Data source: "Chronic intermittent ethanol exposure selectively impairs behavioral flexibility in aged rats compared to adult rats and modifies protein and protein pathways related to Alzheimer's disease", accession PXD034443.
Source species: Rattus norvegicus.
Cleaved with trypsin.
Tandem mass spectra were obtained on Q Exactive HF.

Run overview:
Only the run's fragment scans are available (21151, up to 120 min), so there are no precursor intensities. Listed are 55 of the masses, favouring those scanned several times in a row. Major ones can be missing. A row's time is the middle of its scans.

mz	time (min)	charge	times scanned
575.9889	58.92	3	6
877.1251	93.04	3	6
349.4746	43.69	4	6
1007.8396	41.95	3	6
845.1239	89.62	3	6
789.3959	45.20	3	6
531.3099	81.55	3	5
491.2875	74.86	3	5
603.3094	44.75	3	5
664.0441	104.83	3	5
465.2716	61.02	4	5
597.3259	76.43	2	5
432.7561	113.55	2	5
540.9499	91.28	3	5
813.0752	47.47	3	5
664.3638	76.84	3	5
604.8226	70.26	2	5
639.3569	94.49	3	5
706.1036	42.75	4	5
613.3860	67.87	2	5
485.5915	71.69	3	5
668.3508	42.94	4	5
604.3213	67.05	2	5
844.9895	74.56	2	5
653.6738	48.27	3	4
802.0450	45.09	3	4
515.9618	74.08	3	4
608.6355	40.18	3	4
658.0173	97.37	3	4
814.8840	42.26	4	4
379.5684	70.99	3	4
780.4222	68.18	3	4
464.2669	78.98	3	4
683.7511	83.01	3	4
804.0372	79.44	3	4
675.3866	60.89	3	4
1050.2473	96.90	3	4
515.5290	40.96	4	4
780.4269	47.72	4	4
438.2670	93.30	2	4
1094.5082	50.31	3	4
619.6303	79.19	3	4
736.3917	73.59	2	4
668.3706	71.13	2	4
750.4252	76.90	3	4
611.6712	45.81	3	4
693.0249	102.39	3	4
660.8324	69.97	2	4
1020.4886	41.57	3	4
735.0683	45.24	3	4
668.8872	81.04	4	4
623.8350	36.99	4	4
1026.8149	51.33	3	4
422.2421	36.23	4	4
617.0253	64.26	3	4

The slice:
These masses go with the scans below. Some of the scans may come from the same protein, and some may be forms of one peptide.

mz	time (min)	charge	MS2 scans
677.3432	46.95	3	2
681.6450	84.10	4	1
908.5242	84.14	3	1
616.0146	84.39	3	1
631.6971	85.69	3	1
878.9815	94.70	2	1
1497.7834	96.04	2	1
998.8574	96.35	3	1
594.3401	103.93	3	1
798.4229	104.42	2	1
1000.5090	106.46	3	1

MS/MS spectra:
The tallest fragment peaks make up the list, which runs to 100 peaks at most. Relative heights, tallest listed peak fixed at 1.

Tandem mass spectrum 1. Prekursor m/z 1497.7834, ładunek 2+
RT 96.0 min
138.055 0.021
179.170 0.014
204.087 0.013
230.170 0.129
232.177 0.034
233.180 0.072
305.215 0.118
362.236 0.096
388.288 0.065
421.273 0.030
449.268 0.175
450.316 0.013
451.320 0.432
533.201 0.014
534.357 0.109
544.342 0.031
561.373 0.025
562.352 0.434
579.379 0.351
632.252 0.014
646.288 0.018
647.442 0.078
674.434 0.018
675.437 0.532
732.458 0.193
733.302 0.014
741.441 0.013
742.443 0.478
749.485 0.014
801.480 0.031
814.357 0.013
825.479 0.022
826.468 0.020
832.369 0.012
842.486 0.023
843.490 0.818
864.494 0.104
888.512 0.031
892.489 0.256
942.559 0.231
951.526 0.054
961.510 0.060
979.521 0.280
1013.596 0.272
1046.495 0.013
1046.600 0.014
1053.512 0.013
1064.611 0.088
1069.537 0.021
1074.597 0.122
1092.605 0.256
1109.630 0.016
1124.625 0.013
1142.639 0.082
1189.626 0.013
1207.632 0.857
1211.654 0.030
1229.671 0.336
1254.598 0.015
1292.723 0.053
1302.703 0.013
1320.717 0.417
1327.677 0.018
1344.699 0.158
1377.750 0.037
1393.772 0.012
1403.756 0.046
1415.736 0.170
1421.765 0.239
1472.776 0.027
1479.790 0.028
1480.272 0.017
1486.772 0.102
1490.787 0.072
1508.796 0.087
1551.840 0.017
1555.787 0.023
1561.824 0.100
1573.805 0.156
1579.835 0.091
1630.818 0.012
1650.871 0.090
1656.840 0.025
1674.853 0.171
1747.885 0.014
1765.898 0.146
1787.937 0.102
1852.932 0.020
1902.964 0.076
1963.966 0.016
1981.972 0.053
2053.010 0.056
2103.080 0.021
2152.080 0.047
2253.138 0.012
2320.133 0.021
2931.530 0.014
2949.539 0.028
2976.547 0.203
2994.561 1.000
Annotated peaks:
m/z 451.320: y1
m/z 579.379: y2
m/z 742.443: y3
m/z 843.490: y4
m/z 942.559: y5
m/z 1013.596: y6
m/z 1142.639: y7
m/z 1229.671: y8
m/z 1344.699: y9
m/z 1415.736: y10
m/z 1486.772: y11
m/z 1573.805: y12
m/z 1674.853: y13
m/z 1787.937: y14
m/z 1902.964: y15
m/z 2103.080: y17
m/z 2320.133: y19
m/z 362.236: b1
m/z 449.268: b2
m/z 562.352: b3
m/z 675.437: b4
m/z 732.458: b5
m/z 892.489: b6
m/z 979.521: b7
m/z 1092.605: b8
m/z 1207.632: b9
m/z 1320.717: b10
m/z 1421.765: b11
m/z 1508.796: b12
m/z 1579.835: b13
m/z 1650.871: b14
m/z 1765.898: b15
m/z 1852.932: b16
m/z 1981.972: b17
m/z 2053.010: b18
m/z 2152.080: b19
m/z 2253.138: b20
m/z 825.479: y4-H2O
m/z 826.468: y4-NH3
m/z 1124.625: y7-H2O
m/z 1211.654: y8-H2O
m/z 1327.677: y9-NH3
m/z 1555.787: y12-H2O
m/z 1656.840: y13-H2O
m/z 544.342: b3-H2O
m/z 961.510: b7-H2O
m/z 1074.597: b8-H2O
m/z 1189.626: b9-H2O
m/z 1302.703: b10-H2O
m/z 1403.756: b11-H2O
m/z 1490.787: b12-H2O
m/z 1561.824: b13-H2O
m/z 1747.885: b15-H2O
m/z 1963.966: b17-H2O
m/z 421.273: a2
m/z 534.357: a3
m/z 647.442: a4
m/z 864.494: a6
m/z 951.526: a7
m/z 1064.611: a8
m/z 1292.723: a10
m/z 1393.772: a11
m/z 1551.840: a13
m/z 2994.561: p
m/z 305.215: cleaved tag
Top candidate: (+304.21)-GSLLGC(+57.02)SIDITSAADSEAVTYQK(+304.21) - firm
From: Calpain-2 catalytic subunit (Capn2, Q07009)

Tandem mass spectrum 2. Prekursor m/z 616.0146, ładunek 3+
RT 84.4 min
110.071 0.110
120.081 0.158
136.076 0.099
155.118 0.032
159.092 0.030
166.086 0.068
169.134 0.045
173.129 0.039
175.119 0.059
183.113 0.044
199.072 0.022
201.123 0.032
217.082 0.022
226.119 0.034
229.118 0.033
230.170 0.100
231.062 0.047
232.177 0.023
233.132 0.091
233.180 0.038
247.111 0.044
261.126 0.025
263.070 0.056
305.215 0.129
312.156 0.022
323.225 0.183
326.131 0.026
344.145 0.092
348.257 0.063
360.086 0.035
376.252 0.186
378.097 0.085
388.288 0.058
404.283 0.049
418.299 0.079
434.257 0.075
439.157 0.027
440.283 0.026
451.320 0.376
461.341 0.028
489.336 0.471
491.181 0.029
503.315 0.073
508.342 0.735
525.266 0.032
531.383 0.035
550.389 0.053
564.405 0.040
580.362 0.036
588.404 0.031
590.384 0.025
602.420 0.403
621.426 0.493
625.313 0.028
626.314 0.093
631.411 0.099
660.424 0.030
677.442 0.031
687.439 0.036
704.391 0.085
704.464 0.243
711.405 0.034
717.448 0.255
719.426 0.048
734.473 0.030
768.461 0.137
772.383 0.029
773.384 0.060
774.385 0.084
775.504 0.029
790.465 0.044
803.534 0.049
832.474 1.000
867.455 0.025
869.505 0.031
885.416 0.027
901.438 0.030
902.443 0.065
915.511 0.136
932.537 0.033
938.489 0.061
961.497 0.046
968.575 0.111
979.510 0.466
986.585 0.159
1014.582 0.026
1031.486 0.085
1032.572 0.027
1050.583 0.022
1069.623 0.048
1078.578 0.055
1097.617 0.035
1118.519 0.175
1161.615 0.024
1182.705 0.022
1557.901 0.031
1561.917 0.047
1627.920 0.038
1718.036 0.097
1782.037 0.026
Annotated peaks:
m/z 451.320: y1
m/z 508.342: y2
m/z 621.426: y3
m/z 768.461: y4
m/z 376.252: b1
m/z 489.336: b2
m/z 602.420: b3
m/z 717.448: b4
m/z 832.474: b5
m/z 979.510: b6
m/z 1078.578: b7
m/z 704.464: y4-CH4SO
m/z 803.534: y5-CH4SO
m/z 915.511: b6-CH4SO
m/z 961.497: b6-H2O
m/z 1014.582: b7-CH4SO
m/z 1161.615: b8-CH4SO
m/z 348.257: a1
m/z 461.341: a2
m/z 1050.583: a7
m/z 201.123: int. LD-CO
m/z 229.118: int. LD
m/z 231.062: int. DD
m/z 233.132: int. M(+15.99)L-CO
m/z 247.111: int. M(+15.99)V
m/z 261.126: int. M(+15.99)L
m/z 263.070: int. DM(+15.99)
m/z 344.145: int. LDD
m/z 378.097: int. DDM(+15.99)
m/z 491.181: int. LDDM(+15.99)
m/z 305.215: cleaved tag
Top candidate: (+304.21)-AILDDM(+15.99)VM(+15.99)LGK(+304.21) - firm
From: Long-chain-fatty-acid--CoA ligase 6 (Acsl6, P33124)

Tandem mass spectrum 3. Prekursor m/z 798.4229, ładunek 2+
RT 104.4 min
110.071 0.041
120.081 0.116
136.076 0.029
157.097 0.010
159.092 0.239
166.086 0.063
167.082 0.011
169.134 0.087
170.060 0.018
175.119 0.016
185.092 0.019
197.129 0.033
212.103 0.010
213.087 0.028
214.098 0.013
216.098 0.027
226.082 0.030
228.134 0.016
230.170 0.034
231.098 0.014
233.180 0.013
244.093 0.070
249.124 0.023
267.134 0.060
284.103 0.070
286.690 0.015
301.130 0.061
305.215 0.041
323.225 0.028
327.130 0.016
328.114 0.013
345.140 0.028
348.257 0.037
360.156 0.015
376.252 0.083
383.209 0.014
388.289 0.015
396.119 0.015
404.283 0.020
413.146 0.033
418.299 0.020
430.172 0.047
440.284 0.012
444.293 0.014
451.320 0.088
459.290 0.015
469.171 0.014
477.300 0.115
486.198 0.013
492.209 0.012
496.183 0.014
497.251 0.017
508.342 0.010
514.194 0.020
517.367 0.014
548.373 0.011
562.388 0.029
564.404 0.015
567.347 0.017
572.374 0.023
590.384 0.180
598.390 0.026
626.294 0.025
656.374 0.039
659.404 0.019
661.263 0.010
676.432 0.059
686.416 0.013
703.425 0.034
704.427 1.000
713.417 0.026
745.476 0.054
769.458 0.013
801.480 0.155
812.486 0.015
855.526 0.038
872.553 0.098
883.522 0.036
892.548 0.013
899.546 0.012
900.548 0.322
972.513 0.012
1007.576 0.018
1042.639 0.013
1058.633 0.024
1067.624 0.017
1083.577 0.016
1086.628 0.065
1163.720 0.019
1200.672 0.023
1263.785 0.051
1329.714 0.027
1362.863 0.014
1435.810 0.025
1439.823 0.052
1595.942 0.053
Annotated peaks:
m/z 166.086: y1
m/z 267.134: y2
m/z 376.252: b1
m/z 477.300: b2
m/z 590.384: b3
m/z 704.427: b4
m/z 801.480: b5
m/z 900.548: b6
m/z 1086.628: b7
m/z 1200.672: b8
m/z 1329.714: b9
m/z 249.124: y2-H2O
m/z 492.209: y4-H2O
m/z 459.290: b2-H2O
m/z 572.374: b3-H2O
m/z 686.416: b4-H2O
m/z 883.522: b6-NH3
m/z 348.257: a1
m/z 562.388: a3
m/z 676.432: a4
m/z 872.553: a6
m/z 1058.633: a7
m/z 169.134: int. PV-CO
m/z 197.129: int. PV
m/z 212.103: int. NP
m/z 213.087: int. ET-H2O
m/z 216.098: int. NE-CO
m/z 226.082: int. NE-H2O
m/z 228.134: int. LN
m/z 231.098: int. ET
m/z 244.093: int. NE
m/z 301.130: int. WN
m/z 327.130: int. NET-H2O
m/z 345.140: int. NET
m/z 383.209: int. PVW
m/z 430.172: int. WNE
m/z 497.251: int. NPVW
m/z 626.294: int. PVWNE
m/z 120.081: imm(F)
m/z 159.092: imm(W)
m/z 305.215: cleaved tag
Top candidate: (+304.21)-ATLNPVWNETF - firm
From: Protein kinase C gamma type (Prkcg, P63319)

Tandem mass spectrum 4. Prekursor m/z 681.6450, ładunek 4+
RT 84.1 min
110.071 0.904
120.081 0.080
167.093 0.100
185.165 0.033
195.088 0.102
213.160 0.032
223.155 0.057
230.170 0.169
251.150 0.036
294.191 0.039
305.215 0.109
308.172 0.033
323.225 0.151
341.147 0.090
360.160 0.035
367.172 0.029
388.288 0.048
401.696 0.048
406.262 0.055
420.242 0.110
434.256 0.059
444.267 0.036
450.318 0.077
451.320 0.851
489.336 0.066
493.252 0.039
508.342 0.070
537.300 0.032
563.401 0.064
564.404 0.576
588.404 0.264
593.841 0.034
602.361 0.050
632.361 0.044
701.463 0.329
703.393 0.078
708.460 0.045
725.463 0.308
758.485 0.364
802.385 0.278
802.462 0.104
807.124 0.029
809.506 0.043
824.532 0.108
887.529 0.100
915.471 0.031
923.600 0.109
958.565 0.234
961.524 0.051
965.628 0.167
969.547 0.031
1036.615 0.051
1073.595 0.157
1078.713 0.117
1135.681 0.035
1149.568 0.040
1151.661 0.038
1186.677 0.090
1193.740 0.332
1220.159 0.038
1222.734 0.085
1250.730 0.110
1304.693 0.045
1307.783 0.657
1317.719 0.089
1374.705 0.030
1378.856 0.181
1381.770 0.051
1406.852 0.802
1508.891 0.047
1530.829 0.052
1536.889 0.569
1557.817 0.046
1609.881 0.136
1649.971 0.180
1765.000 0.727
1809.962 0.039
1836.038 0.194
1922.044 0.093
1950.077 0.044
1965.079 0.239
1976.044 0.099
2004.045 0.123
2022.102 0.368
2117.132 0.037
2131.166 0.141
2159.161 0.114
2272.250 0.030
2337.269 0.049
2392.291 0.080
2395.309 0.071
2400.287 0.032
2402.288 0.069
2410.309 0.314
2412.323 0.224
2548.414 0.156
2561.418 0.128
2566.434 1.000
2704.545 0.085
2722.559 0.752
Annotated peaks:
m/z 451.320: y1
m/z 564.404: y2
m/z 701.463: y3
m/z 758.485: y4
m/z 887.529: y5
m/z 444.267: y5^2+
m/z 958.565: y6
m/z 1073.595: y7
m/z 537.300: y7^2+
m/z 1186.677: y8
m/z 593.841: y8^2+
m/z 1317.719: y9
m/z 1530.829: y11
m/z 420.242: b1
m/z 965.628: b3
m/z 1078.713: b4
m/z 1193.740: b5
m/z 1307.783: b6
m/z 1406.852: b7
m/z 1378.856: a7
m/z 308.172: int. GHI
m/z 360.160: int. MLD
m/z 110.071: imm(H)
m/z 305.215: cleaved tag
Top candidate: (+304.21)-DLK(+304.21)LDNVMLDAEGHIK(+304.21) - firm
From: Protein kinase C gamma type (Prkcg, P63319)

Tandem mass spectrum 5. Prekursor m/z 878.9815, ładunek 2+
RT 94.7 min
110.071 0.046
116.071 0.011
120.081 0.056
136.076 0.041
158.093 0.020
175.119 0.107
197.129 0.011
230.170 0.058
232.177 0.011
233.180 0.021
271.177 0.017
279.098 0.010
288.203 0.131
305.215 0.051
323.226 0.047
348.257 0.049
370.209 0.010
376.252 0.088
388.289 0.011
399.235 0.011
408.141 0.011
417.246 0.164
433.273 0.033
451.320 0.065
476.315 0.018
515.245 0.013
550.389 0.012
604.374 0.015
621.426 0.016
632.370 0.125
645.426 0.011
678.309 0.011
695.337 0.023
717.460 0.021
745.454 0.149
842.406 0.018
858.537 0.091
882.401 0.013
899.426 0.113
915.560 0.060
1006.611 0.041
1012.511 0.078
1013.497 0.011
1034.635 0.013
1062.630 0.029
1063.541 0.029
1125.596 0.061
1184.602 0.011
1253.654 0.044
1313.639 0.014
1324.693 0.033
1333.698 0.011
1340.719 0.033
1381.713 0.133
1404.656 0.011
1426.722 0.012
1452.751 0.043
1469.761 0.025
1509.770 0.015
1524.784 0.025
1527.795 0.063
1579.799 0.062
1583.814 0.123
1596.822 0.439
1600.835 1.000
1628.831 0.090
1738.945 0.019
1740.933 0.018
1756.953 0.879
Annotated peaks:
m/z 175.119: y1
m/z 288.203: y2
m/z 417.246: y3
m/z 695.337: y5
m/z 842.406: y6
m/z 899.426: y7
m/z 1012.511: y8
m/z 1125.596: y9
m/z 1253.654: y10
m/z 1324.693: y11
m/z 1381.713: y12
m/z 376.252: b1
m/z 433.273: b2
m/z 632.370: b4
m/z 745.454: b5
m/z 858.537: b6
m/z 915.560: b7
m/z 1062.630: b8
m/z 1340.719: b10
m/z 1469.761: b11
m/z 158.093: y1-NH3
m/z 271.177: y2-NH3
m/z 399.235: y3-H2O
m/z 515.245: y4-NH3
m/z 678.309: y5-NH3
m/z 882.401: y7-NH3
m/z 348.257: a1
m/z 476.315: a3
m/z 604.374: a4
m/z 717.460: a5
m/z 1034.635: a8
m/z 1756.953: p
m/z 370.209: int. GAQL
m/z 408.141: int. YDE
m/z 120.081: imm(F)
m/z 136.076: imm(Y)
m/z 305.215: cleaved tag
Top candidate: (+304.21)-AGAQLIGFYDEIR - firm
From: Inter-alpha-trypsin inhibitor heavy chain 5 (Itih5, M0RAR2)

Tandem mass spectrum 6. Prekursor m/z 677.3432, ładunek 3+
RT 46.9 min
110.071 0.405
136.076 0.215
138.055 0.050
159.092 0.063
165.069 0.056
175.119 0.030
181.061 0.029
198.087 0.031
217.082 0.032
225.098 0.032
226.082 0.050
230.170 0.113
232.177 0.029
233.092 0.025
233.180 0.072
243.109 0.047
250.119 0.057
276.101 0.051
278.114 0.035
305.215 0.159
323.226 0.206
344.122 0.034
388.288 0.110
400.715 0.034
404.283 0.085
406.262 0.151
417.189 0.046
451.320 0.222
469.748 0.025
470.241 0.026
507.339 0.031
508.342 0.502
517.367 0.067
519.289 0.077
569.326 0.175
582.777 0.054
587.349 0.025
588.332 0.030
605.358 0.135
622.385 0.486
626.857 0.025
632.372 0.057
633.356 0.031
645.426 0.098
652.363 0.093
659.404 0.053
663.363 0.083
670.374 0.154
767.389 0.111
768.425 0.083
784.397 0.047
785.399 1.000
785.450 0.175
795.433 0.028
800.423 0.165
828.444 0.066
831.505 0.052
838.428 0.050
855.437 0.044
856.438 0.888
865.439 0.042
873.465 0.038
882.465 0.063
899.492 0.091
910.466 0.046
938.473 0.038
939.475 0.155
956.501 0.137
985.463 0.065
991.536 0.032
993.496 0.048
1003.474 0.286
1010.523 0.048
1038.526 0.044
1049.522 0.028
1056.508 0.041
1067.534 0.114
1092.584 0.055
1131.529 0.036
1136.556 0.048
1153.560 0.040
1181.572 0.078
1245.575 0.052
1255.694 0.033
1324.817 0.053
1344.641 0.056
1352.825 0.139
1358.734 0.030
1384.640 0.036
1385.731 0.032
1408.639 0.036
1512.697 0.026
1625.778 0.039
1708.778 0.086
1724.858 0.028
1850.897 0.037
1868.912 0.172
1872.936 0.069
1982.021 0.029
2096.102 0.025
Annotated peaks:
m/z 451.320: y1
m/z 508.342: y2
m/z 622.385: y3
m/z 785.450: y4
m/z 899.492: y5
m/z 406.262: b1
m/z 569.326: b2
m/z 670.374: b3
m/z 785.399: b4
m/z 856.438: b5
m/z 1003.474: b6
m/z 1131.529: b7
m/z 1245.575: b8
m/z 1408.639: b9
m/z 605.358: y3-NH3
m/z 768.425: y4-NH3
m/z 882.465: y5-NH3
m/z 1010.523: y6-NH3
m/z 652.363: b3-H2O
m/z 767.389: b4-H2O
m/z 838.428: b5-H2O
m/z 939.475: b6-CH4SO
m/z 985.463: b6-H2O
m/z 1067.534: b7-CH4SO
m/z 1181.572: b8-CH4SO
m/z 1344.641: b9-CH4SO
m/z 828.444: a5
m/z 217.082: int. TD
m/z 243.109: int. QN
m/z 250.119: int. NY-CO
m/z 276.101: int. M(+15.99)Q
m/z 278.114: int. NY
m/z 136.076: imm(Y)
m/z 305.215: cleaved tag
Top candidate: (+304.21)-TYTDAM(+15.99)QNYNGK(+304.21) - firm
From: Tetraspanin (Tspan7, A0A9K3Y7X8)

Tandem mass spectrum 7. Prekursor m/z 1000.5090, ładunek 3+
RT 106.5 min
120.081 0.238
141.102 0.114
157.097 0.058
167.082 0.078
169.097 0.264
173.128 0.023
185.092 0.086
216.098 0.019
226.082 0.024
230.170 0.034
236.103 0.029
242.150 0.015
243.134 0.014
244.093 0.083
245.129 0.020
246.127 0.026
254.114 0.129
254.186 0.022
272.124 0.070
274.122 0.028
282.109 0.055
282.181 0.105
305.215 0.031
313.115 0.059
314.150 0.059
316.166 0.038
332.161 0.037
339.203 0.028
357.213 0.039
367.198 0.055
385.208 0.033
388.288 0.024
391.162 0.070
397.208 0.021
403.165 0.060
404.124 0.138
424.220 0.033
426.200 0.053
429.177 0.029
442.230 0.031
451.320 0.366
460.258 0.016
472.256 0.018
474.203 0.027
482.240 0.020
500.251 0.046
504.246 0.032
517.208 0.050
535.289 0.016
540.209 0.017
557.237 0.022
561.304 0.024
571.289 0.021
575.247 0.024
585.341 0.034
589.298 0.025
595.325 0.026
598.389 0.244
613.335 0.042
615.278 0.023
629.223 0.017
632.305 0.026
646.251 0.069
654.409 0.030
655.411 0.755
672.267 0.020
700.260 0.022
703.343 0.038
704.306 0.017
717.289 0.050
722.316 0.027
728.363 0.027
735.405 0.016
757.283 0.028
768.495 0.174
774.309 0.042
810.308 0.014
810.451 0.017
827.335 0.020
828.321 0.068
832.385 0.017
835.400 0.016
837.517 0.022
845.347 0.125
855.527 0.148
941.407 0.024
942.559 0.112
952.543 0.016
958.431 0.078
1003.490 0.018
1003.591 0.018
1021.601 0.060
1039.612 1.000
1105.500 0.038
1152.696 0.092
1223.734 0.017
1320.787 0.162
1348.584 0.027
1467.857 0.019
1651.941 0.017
Annotated peaks:
m/z 451.320: y1
m/z 598.389: y2
m/z 655.411: y3
m/z 768.495: y4
m/z 855.527: y5
m/z 942.559: y6
m/z 1039.612: y7
m/z 1152.696: y8
m/z 1223.734: y9
m/z 1320.787: y10
m/z 1467.857: y11
m/z 1651.941: y13
m/z 244.093: b2
m/z 404.124: b3
m/z 517.208: b4
m/z 646.251: b5
m/z 717.289: b6
m/z 774.309: b7
m/z 845.347: b8
m/z 958.431: b9
m/z 1105.500: b10
m/z 1348.584: b12
m/z 837.517: y5-H2O
m/z 1021.601: y7-H2O
m/z 226.082: b2-H2O
m/z 629.223: b5-NH3
m/z 700.260: b6-NH3
m/z 757.283: b7-NH3
m/z 827.335: b8-H2O
m/z 828.321: b8-NH3
m/z 941.407: b9-NH3
m/z 216.098: a2
m/z 141.102: int. PA-CO
m/z 157.097: int. PS-CO
m/z 167.082: int. PS-H2O
m/z 169.097: int. PA
m/z 185.092: int. PS
m/z 242.150: int. GAL
m/z 243.134: int. LE
m/z 245.129: int. FP
m/z 246.127: int. C(+57.02)L-CO
m/z 254.114: int. PSS-H2O
m/z 272.124: int. PSS
m/z 274.122: int. C(+57.02)L
m/z 282.181: int. PAL
m/z 314.150: int. PSF-H2O
m/z 316.166: int. FPA
m/z 332.161: int. PSF
m/z 385.208: int. LPSS
m/z 391.162: int. FQD
m/z 403.165: int. EC(+57.02)L
m/z 442.230: int. PSSLG
m/z 460.258: int. ALFQ
m/z 474.203: int. C(+57.02)LEA
m/z 500.251: int. PSFPA
m/z 504.246: int. LFQD
m/z 589.298: int. PSSLGF
m/z 613.335: int. PSFPAL
m/z 120.081: imm(F)
m/z 305.215: cleaved tag
Top candidate: NEC(+57.02)LEAGALFQDPSFPALPSSLGFK(+304.21) - firm
From: Calpain-2 catalytic subunit (Capn2, Q07009)

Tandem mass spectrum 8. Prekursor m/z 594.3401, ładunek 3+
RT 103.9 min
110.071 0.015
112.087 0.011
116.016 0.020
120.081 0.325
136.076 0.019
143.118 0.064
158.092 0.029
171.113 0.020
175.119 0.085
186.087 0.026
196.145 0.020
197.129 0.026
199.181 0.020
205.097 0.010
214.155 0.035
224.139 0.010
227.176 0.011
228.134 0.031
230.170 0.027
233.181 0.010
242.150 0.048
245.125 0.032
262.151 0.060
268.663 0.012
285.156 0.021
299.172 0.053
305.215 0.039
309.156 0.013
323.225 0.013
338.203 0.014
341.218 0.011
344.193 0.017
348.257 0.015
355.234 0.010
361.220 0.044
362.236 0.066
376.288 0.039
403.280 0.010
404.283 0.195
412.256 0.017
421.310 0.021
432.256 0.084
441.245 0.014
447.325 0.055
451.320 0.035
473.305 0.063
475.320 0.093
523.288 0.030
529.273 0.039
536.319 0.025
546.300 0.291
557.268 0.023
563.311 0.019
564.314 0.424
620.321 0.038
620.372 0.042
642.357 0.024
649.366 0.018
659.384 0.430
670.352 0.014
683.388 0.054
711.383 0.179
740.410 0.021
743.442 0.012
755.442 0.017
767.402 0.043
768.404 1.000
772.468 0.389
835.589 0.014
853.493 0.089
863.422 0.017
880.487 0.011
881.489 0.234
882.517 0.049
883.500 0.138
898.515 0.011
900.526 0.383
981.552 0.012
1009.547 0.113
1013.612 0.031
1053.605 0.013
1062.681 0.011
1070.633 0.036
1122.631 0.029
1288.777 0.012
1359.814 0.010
Annotated peaks:
m/z 175.119: y1
m/z 262.151: y2
m/z 361.220: y3
m/z 432.256: y4
m/z 546.300: y5
m/z 659.384: y6
m/z 772.468: y7
m/z 900.526: y8
m/z 1013.612: y9
m/z 1070.633: y10
m/z 404.283: b1
m/z 564.314: b2
m/z 711.383: b3
m/z 768.404: b4
m/z 881.489: b5
m/z 1009.547: b6
m/z 1122.631: b7
m/z 158.092: y1-NH3
m/z 245.125: y2-NH3
m/z 344.193: y3-NH3
m/z 529.273: y5-NH3
m/z 642.357: y6-NH3
m/z 755.442: y7-NH3
m/z 882.517: y8-H2O
m/z 883.500: y8-NH3
m/z 1053.605: y10-NH3
m/z 376.288: a1
m/z 536.319: a2
m/z 683.388: a3
m/z 740.410: a4
m/z 853.493: a5
m/z 981.552: a6
m/z 143.118: int. GI-CO
m/z 171.113: int. GI
m/z 186.087: int. NA
m/z 199.181: int. LL-CO
m/z 205.097: int. FG
m/z 214.155: int. IQ-CO
m/z 227.176: int. LL
m/z 228.134: int. LN
m/z 242.150: int. IQ
m/z 285.156: int. NAV
m/z 299.172: int. GIQ
m/z 341.218: int. LLN
m/z 355.234: int. IQL
m/z 412.256: int. GIQL
m/z 112.087: imm(R-NH3)
m/z 120.081: imm(F)
m/z 305.215: cleaved tag
Top candidate: (+304.21)-VC(+57.02)FGIQLLNAVSR - firm
From: Monoglyceride lipase (Mgll, Q8R431)

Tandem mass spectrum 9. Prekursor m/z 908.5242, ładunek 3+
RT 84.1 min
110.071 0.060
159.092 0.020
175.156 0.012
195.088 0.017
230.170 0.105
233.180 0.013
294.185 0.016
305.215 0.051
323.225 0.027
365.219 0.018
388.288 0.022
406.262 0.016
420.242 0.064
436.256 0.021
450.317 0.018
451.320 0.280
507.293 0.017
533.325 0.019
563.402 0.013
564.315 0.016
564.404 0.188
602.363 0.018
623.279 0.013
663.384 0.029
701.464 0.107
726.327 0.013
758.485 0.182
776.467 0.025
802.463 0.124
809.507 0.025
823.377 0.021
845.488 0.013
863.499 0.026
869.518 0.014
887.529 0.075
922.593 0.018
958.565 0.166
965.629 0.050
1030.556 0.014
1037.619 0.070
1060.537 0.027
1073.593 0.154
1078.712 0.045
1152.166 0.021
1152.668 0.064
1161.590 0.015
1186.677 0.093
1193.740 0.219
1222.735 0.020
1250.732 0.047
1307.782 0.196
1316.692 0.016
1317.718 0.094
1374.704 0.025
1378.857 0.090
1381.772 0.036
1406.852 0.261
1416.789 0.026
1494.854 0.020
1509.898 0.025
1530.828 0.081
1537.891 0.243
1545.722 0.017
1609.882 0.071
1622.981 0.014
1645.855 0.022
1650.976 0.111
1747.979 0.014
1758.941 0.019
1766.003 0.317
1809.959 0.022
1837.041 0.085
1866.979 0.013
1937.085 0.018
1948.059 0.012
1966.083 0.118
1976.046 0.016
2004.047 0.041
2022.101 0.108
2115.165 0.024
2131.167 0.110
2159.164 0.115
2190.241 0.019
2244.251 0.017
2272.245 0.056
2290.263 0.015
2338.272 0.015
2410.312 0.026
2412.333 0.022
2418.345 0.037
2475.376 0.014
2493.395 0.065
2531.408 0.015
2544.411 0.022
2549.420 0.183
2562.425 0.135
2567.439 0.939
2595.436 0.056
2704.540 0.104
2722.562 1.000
The same neutral mass as scan 4, in a different charge state and at about the same time. Shared peaks include that scan's y3, y4, y5, y6, y7, y8, y9 and y11.
Annotated peaks:
m/z 451.320: y1
m/z 564.404: y2
m/z 701.464: y3
m/z 758.485: y4
m/z 887.529: y5
m/z 958.565: y6
m/z 1073.593: y7
m/z 1186.677: y8
m/z 1317.718: y9
m/z 1416.789: y10
m/z 1530.828: y11
m/z 1645.855: y12
m/z 1758.941: y13
m/z 1152.668: y15^2+
m/z 420.242: b1
m/z 533.325: b2
m/z 965.629: b3
m/z 1078.712: b4
m/z 1193.740: b5
m/z 1307.782: b6
m/z 1406.852: b7
m/z 1537.891: b8
m/z 1650.976: b9
m/z 1766.003: b10
m/z 1837.041: b11
m/z 1966.083: b12
m/z 869.518: y5-H2O
m/z 1747.979: b10-H2O
m/z 1948.059: b12-H2O
m/z 1378.857: a7
m/z 1509.898: a8
m/z 1622.981: a9
m/z 195.088: int. GH
m/z 110.071: imm(H)
m/z 305.215: cleaved tag
Top candidate: (+304.21)-DLK(+304.21)LDNVMLDAEGHIK(+304.21) - firm
From: Protein kinase C gamma type (Prkcg, P63319)
Likely co-fragmented peptide: (+304.21)-C(+57.02)VVLSWQGGGGDAASSQEALQAAR/3 at m/z 908.12, with b2 564.315, b3 663.384, b4 776.467, b5 863.499, y10 1060.537, y17 1545.722

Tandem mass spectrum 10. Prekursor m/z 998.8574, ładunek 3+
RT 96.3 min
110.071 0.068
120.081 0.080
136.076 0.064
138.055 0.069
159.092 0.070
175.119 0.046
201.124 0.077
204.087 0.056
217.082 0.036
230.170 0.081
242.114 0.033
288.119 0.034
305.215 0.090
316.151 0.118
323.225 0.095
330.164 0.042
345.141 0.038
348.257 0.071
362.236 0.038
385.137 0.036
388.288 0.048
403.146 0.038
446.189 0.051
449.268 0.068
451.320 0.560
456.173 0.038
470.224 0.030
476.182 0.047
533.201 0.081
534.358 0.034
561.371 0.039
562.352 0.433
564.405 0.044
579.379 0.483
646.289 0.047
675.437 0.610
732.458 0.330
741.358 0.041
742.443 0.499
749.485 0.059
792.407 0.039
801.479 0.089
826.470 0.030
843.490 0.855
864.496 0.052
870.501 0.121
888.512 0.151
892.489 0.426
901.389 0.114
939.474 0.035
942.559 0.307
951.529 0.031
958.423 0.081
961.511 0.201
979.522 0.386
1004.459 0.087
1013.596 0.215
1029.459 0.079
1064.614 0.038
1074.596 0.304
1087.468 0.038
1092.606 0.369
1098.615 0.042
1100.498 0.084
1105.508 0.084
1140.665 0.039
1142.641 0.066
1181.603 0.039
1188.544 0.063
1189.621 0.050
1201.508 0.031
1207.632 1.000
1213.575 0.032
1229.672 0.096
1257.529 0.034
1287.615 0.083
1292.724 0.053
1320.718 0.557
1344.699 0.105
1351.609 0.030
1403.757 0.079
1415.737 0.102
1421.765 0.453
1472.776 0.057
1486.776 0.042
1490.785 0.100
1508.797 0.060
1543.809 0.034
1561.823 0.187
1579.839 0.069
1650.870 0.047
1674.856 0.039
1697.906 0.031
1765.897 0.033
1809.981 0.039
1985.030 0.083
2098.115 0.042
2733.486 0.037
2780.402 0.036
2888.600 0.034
The same neutral mass as scan 1, at another charge and at about the same time. The peaks in common include scan 1's y5, y6, y7, y8, y9, y10, y11 and y13.
Annotated peaks:
m/z 451.320: y1
m/z 579.379: y2
m/z 742.443: y3
m/z 843.490: y4
m/z 942.559: y5
m/z 1013.596: y6
m/z 1142.641: y7
m/z 1229.672: y8
m/z 1344.699: y9
m/z 1415.737: y10
m/z 1486.776: y11
m/z 1674.856: y13
m/z 362.236: b1
m/z 449.268: b2
m/z 562.352: b3
m/z 675.437: b4
m/z 732.458: b5
m/z 892.489: b6
m/z 979.522: b7
m/z 1092.606: b8
m/z 1207.632: b9
m/z 1320.718: b10
m/z 1421.765: b11
m/z 1508.797: b12
m/z 1579.839: b13
m/z 1650.870: b14
m/z 1765.897: b15
m/z 561.371: y2-H2O
m/z 826.470: y4-NH3
m/z 961.511: b7-H2O
m/z 1074.596: b8-H2O
m/z 1189.621: b9-H2O
m/z 1403.757: b11-H2O
m/z 1490.785: b12-H2O
m/z 1561.823: b13-H2O
m/z 534.358: a3
m/z 864.496: a6
m/z 951.529: a7
m/z 1064.614: a8
m/z 1292.724: a10
m/z 201.124: int. SL
m/z 217.082: int. SE
m/z 288.119: int. SEA
m/z 316.151: int. SID
m/z 330.164: int. DIT
m/z 345.141: int. SAAD
m/z 403.146: int. ADSE
m/z 476.182: int. C(+57.02)SID
m/z 136.076: imm(Y)
m/z 305.215: cleaved tag
Top candidate: (+304.21)-GSLLGC(+57.02)SIDITSAADSEAVTYQK(+304.21) - firm
From: Calpain-2 catalytic subunit (Capn2, Q07009)

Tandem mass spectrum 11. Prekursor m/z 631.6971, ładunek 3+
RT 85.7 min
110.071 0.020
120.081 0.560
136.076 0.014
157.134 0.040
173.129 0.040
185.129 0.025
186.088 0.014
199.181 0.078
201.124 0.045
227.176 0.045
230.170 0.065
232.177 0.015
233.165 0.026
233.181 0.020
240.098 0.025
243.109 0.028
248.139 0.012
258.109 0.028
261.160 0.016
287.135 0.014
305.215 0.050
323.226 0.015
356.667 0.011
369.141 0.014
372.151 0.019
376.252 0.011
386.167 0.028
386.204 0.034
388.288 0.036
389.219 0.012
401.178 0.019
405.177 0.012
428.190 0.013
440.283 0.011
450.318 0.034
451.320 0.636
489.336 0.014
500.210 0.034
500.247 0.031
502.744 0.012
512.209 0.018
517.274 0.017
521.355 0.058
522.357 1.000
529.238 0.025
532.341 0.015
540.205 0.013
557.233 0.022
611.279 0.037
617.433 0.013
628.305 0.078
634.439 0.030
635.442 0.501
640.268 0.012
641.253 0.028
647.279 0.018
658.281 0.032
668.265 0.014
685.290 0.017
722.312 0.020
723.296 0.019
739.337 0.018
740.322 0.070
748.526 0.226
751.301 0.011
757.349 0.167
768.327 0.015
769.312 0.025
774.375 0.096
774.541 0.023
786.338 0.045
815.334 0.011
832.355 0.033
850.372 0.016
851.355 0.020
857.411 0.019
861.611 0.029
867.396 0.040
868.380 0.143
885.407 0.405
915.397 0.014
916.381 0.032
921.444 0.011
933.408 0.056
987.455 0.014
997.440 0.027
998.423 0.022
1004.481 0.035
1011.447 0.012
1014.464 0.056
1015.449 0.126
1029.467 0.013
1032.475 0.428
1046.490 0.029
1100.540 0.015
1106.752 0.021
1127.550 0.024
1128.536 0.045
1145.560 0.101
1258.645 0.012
Annotated peaks:
m/z 451.320: y1
m/z 522.357: y2
m/z 635.442: y3
m/z 748.526: y4
m/z 861.611: y5
m/z 201.124: b2
m/z 386.204: b4
m/z 500.247: b5
m/z 628.305: b6
m/z 757.349: b7
m/z 885.407: b8
m/z 1032.475: b9
m/z 1145.560: b10
m/z 1258.645: b11
m/z 617.433: y3-H2O
m/z 611.279: b6-NH3
m/z 739.337: b7-H2O
m/z 740.322: b7-NH3
m/z 867.396: b8-H2O
m/z 868.380: b8-NH3
m/z 1014.464: b9-H2O
m/z 1015.449: b9-NH3
m/z 1127.550: b10-H2O
m/z 1128.536: b10-NH3
m/z 173.129: a2
m/z 857.411: a8
m/z 1004.481: a9
m/z 157.134: int. LA-CO
m/z 185.129: int. LA
m/z 186.088: int. GQ
m/z 199.181: int. LL-CO
m/z 227.176: int. LL
m/z 233.165: int. FL-CO
m/z 240.098: int. QE-H2O
m/z 243.109: int. QN
m/z 258.109: int. QE
m/z 261.160: int. FL
m/z 287.135: int. TGQ
m/z 372.151: int. NQE
m/z 386.167: int. QEQ
m/z 389.219: int. QFL
m/z 401.178: int. TGQN
m/z 405.177: int. EQF
m/z 428.190: int. GQNQ
m/z 500.210: int. QNQE
m/z 120.081: imm(F)
m/z 305.215: cleaved tag
Top candidate: VTGQNQEQFLLLAK(+304.21) - firm
From: COP9 signalosome subunit 7A (Cops7a, G3V8Z9)

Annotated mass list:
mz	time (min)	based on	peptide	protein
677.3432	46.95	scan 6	(+304.21)-TYTDAM(+15.99)QNYNGK(+304.21)	Tspan7
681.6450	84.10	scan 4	(+304.21)-DLK(+304.21)LDNVMLDAEGHIK(+304.21)	Prkcg
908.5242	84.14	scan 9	(+304.21)-DLK(+304.21)LDNVMLDAEGHIK(+304.21)	Prkcg
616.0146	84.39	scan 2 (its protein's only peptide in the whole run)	(+304.21)-AILDDM(+15.99)VM(+15.99)LGK(+304.21)	Acsl6 (rests on one peptide)
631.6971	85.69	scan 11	VTGQNQEQFLLLAK(+304.21)	Cops7a
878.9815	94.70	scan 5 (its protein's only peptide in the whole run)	(+304.21)-AGAQLIGFYDEIR	Itih5 (rests on one peptide)
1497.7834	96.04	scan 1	(+304.21)-GSLLGC(+57.02)SIDITSAADSEAVTYQK(+304.21)	Capn2
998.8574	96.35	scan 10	(+304.21)-GSLLGC(+57.02)SIDITSAADSEAVTYQK(+304.21)	Capn2
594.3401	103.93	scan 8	(+304.21)-VC(+57.02)FGIQLLNAVSR	Mgll
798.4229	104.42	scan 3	(+304.21)-ATLNPVWNETF	Prkcg
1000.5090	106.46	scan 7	NEC(+57.02)LEAGALFQDPSFPALPSSLGFK(+304.21)	Capn2

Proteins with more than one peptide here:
- Scans 1, 7 and 10: 2 peptides of Calpain-2 catalytic subunit (Capn2, Q07009). These scans cover residues 37-61 and 235-257 of its 700 residues.
- Scans 3, 4 and 9: 2 peptides of Protein kinase C gamma type (Prkcg, P63319). These scans cover residues 217-227 and 480-495 of its 697 residues.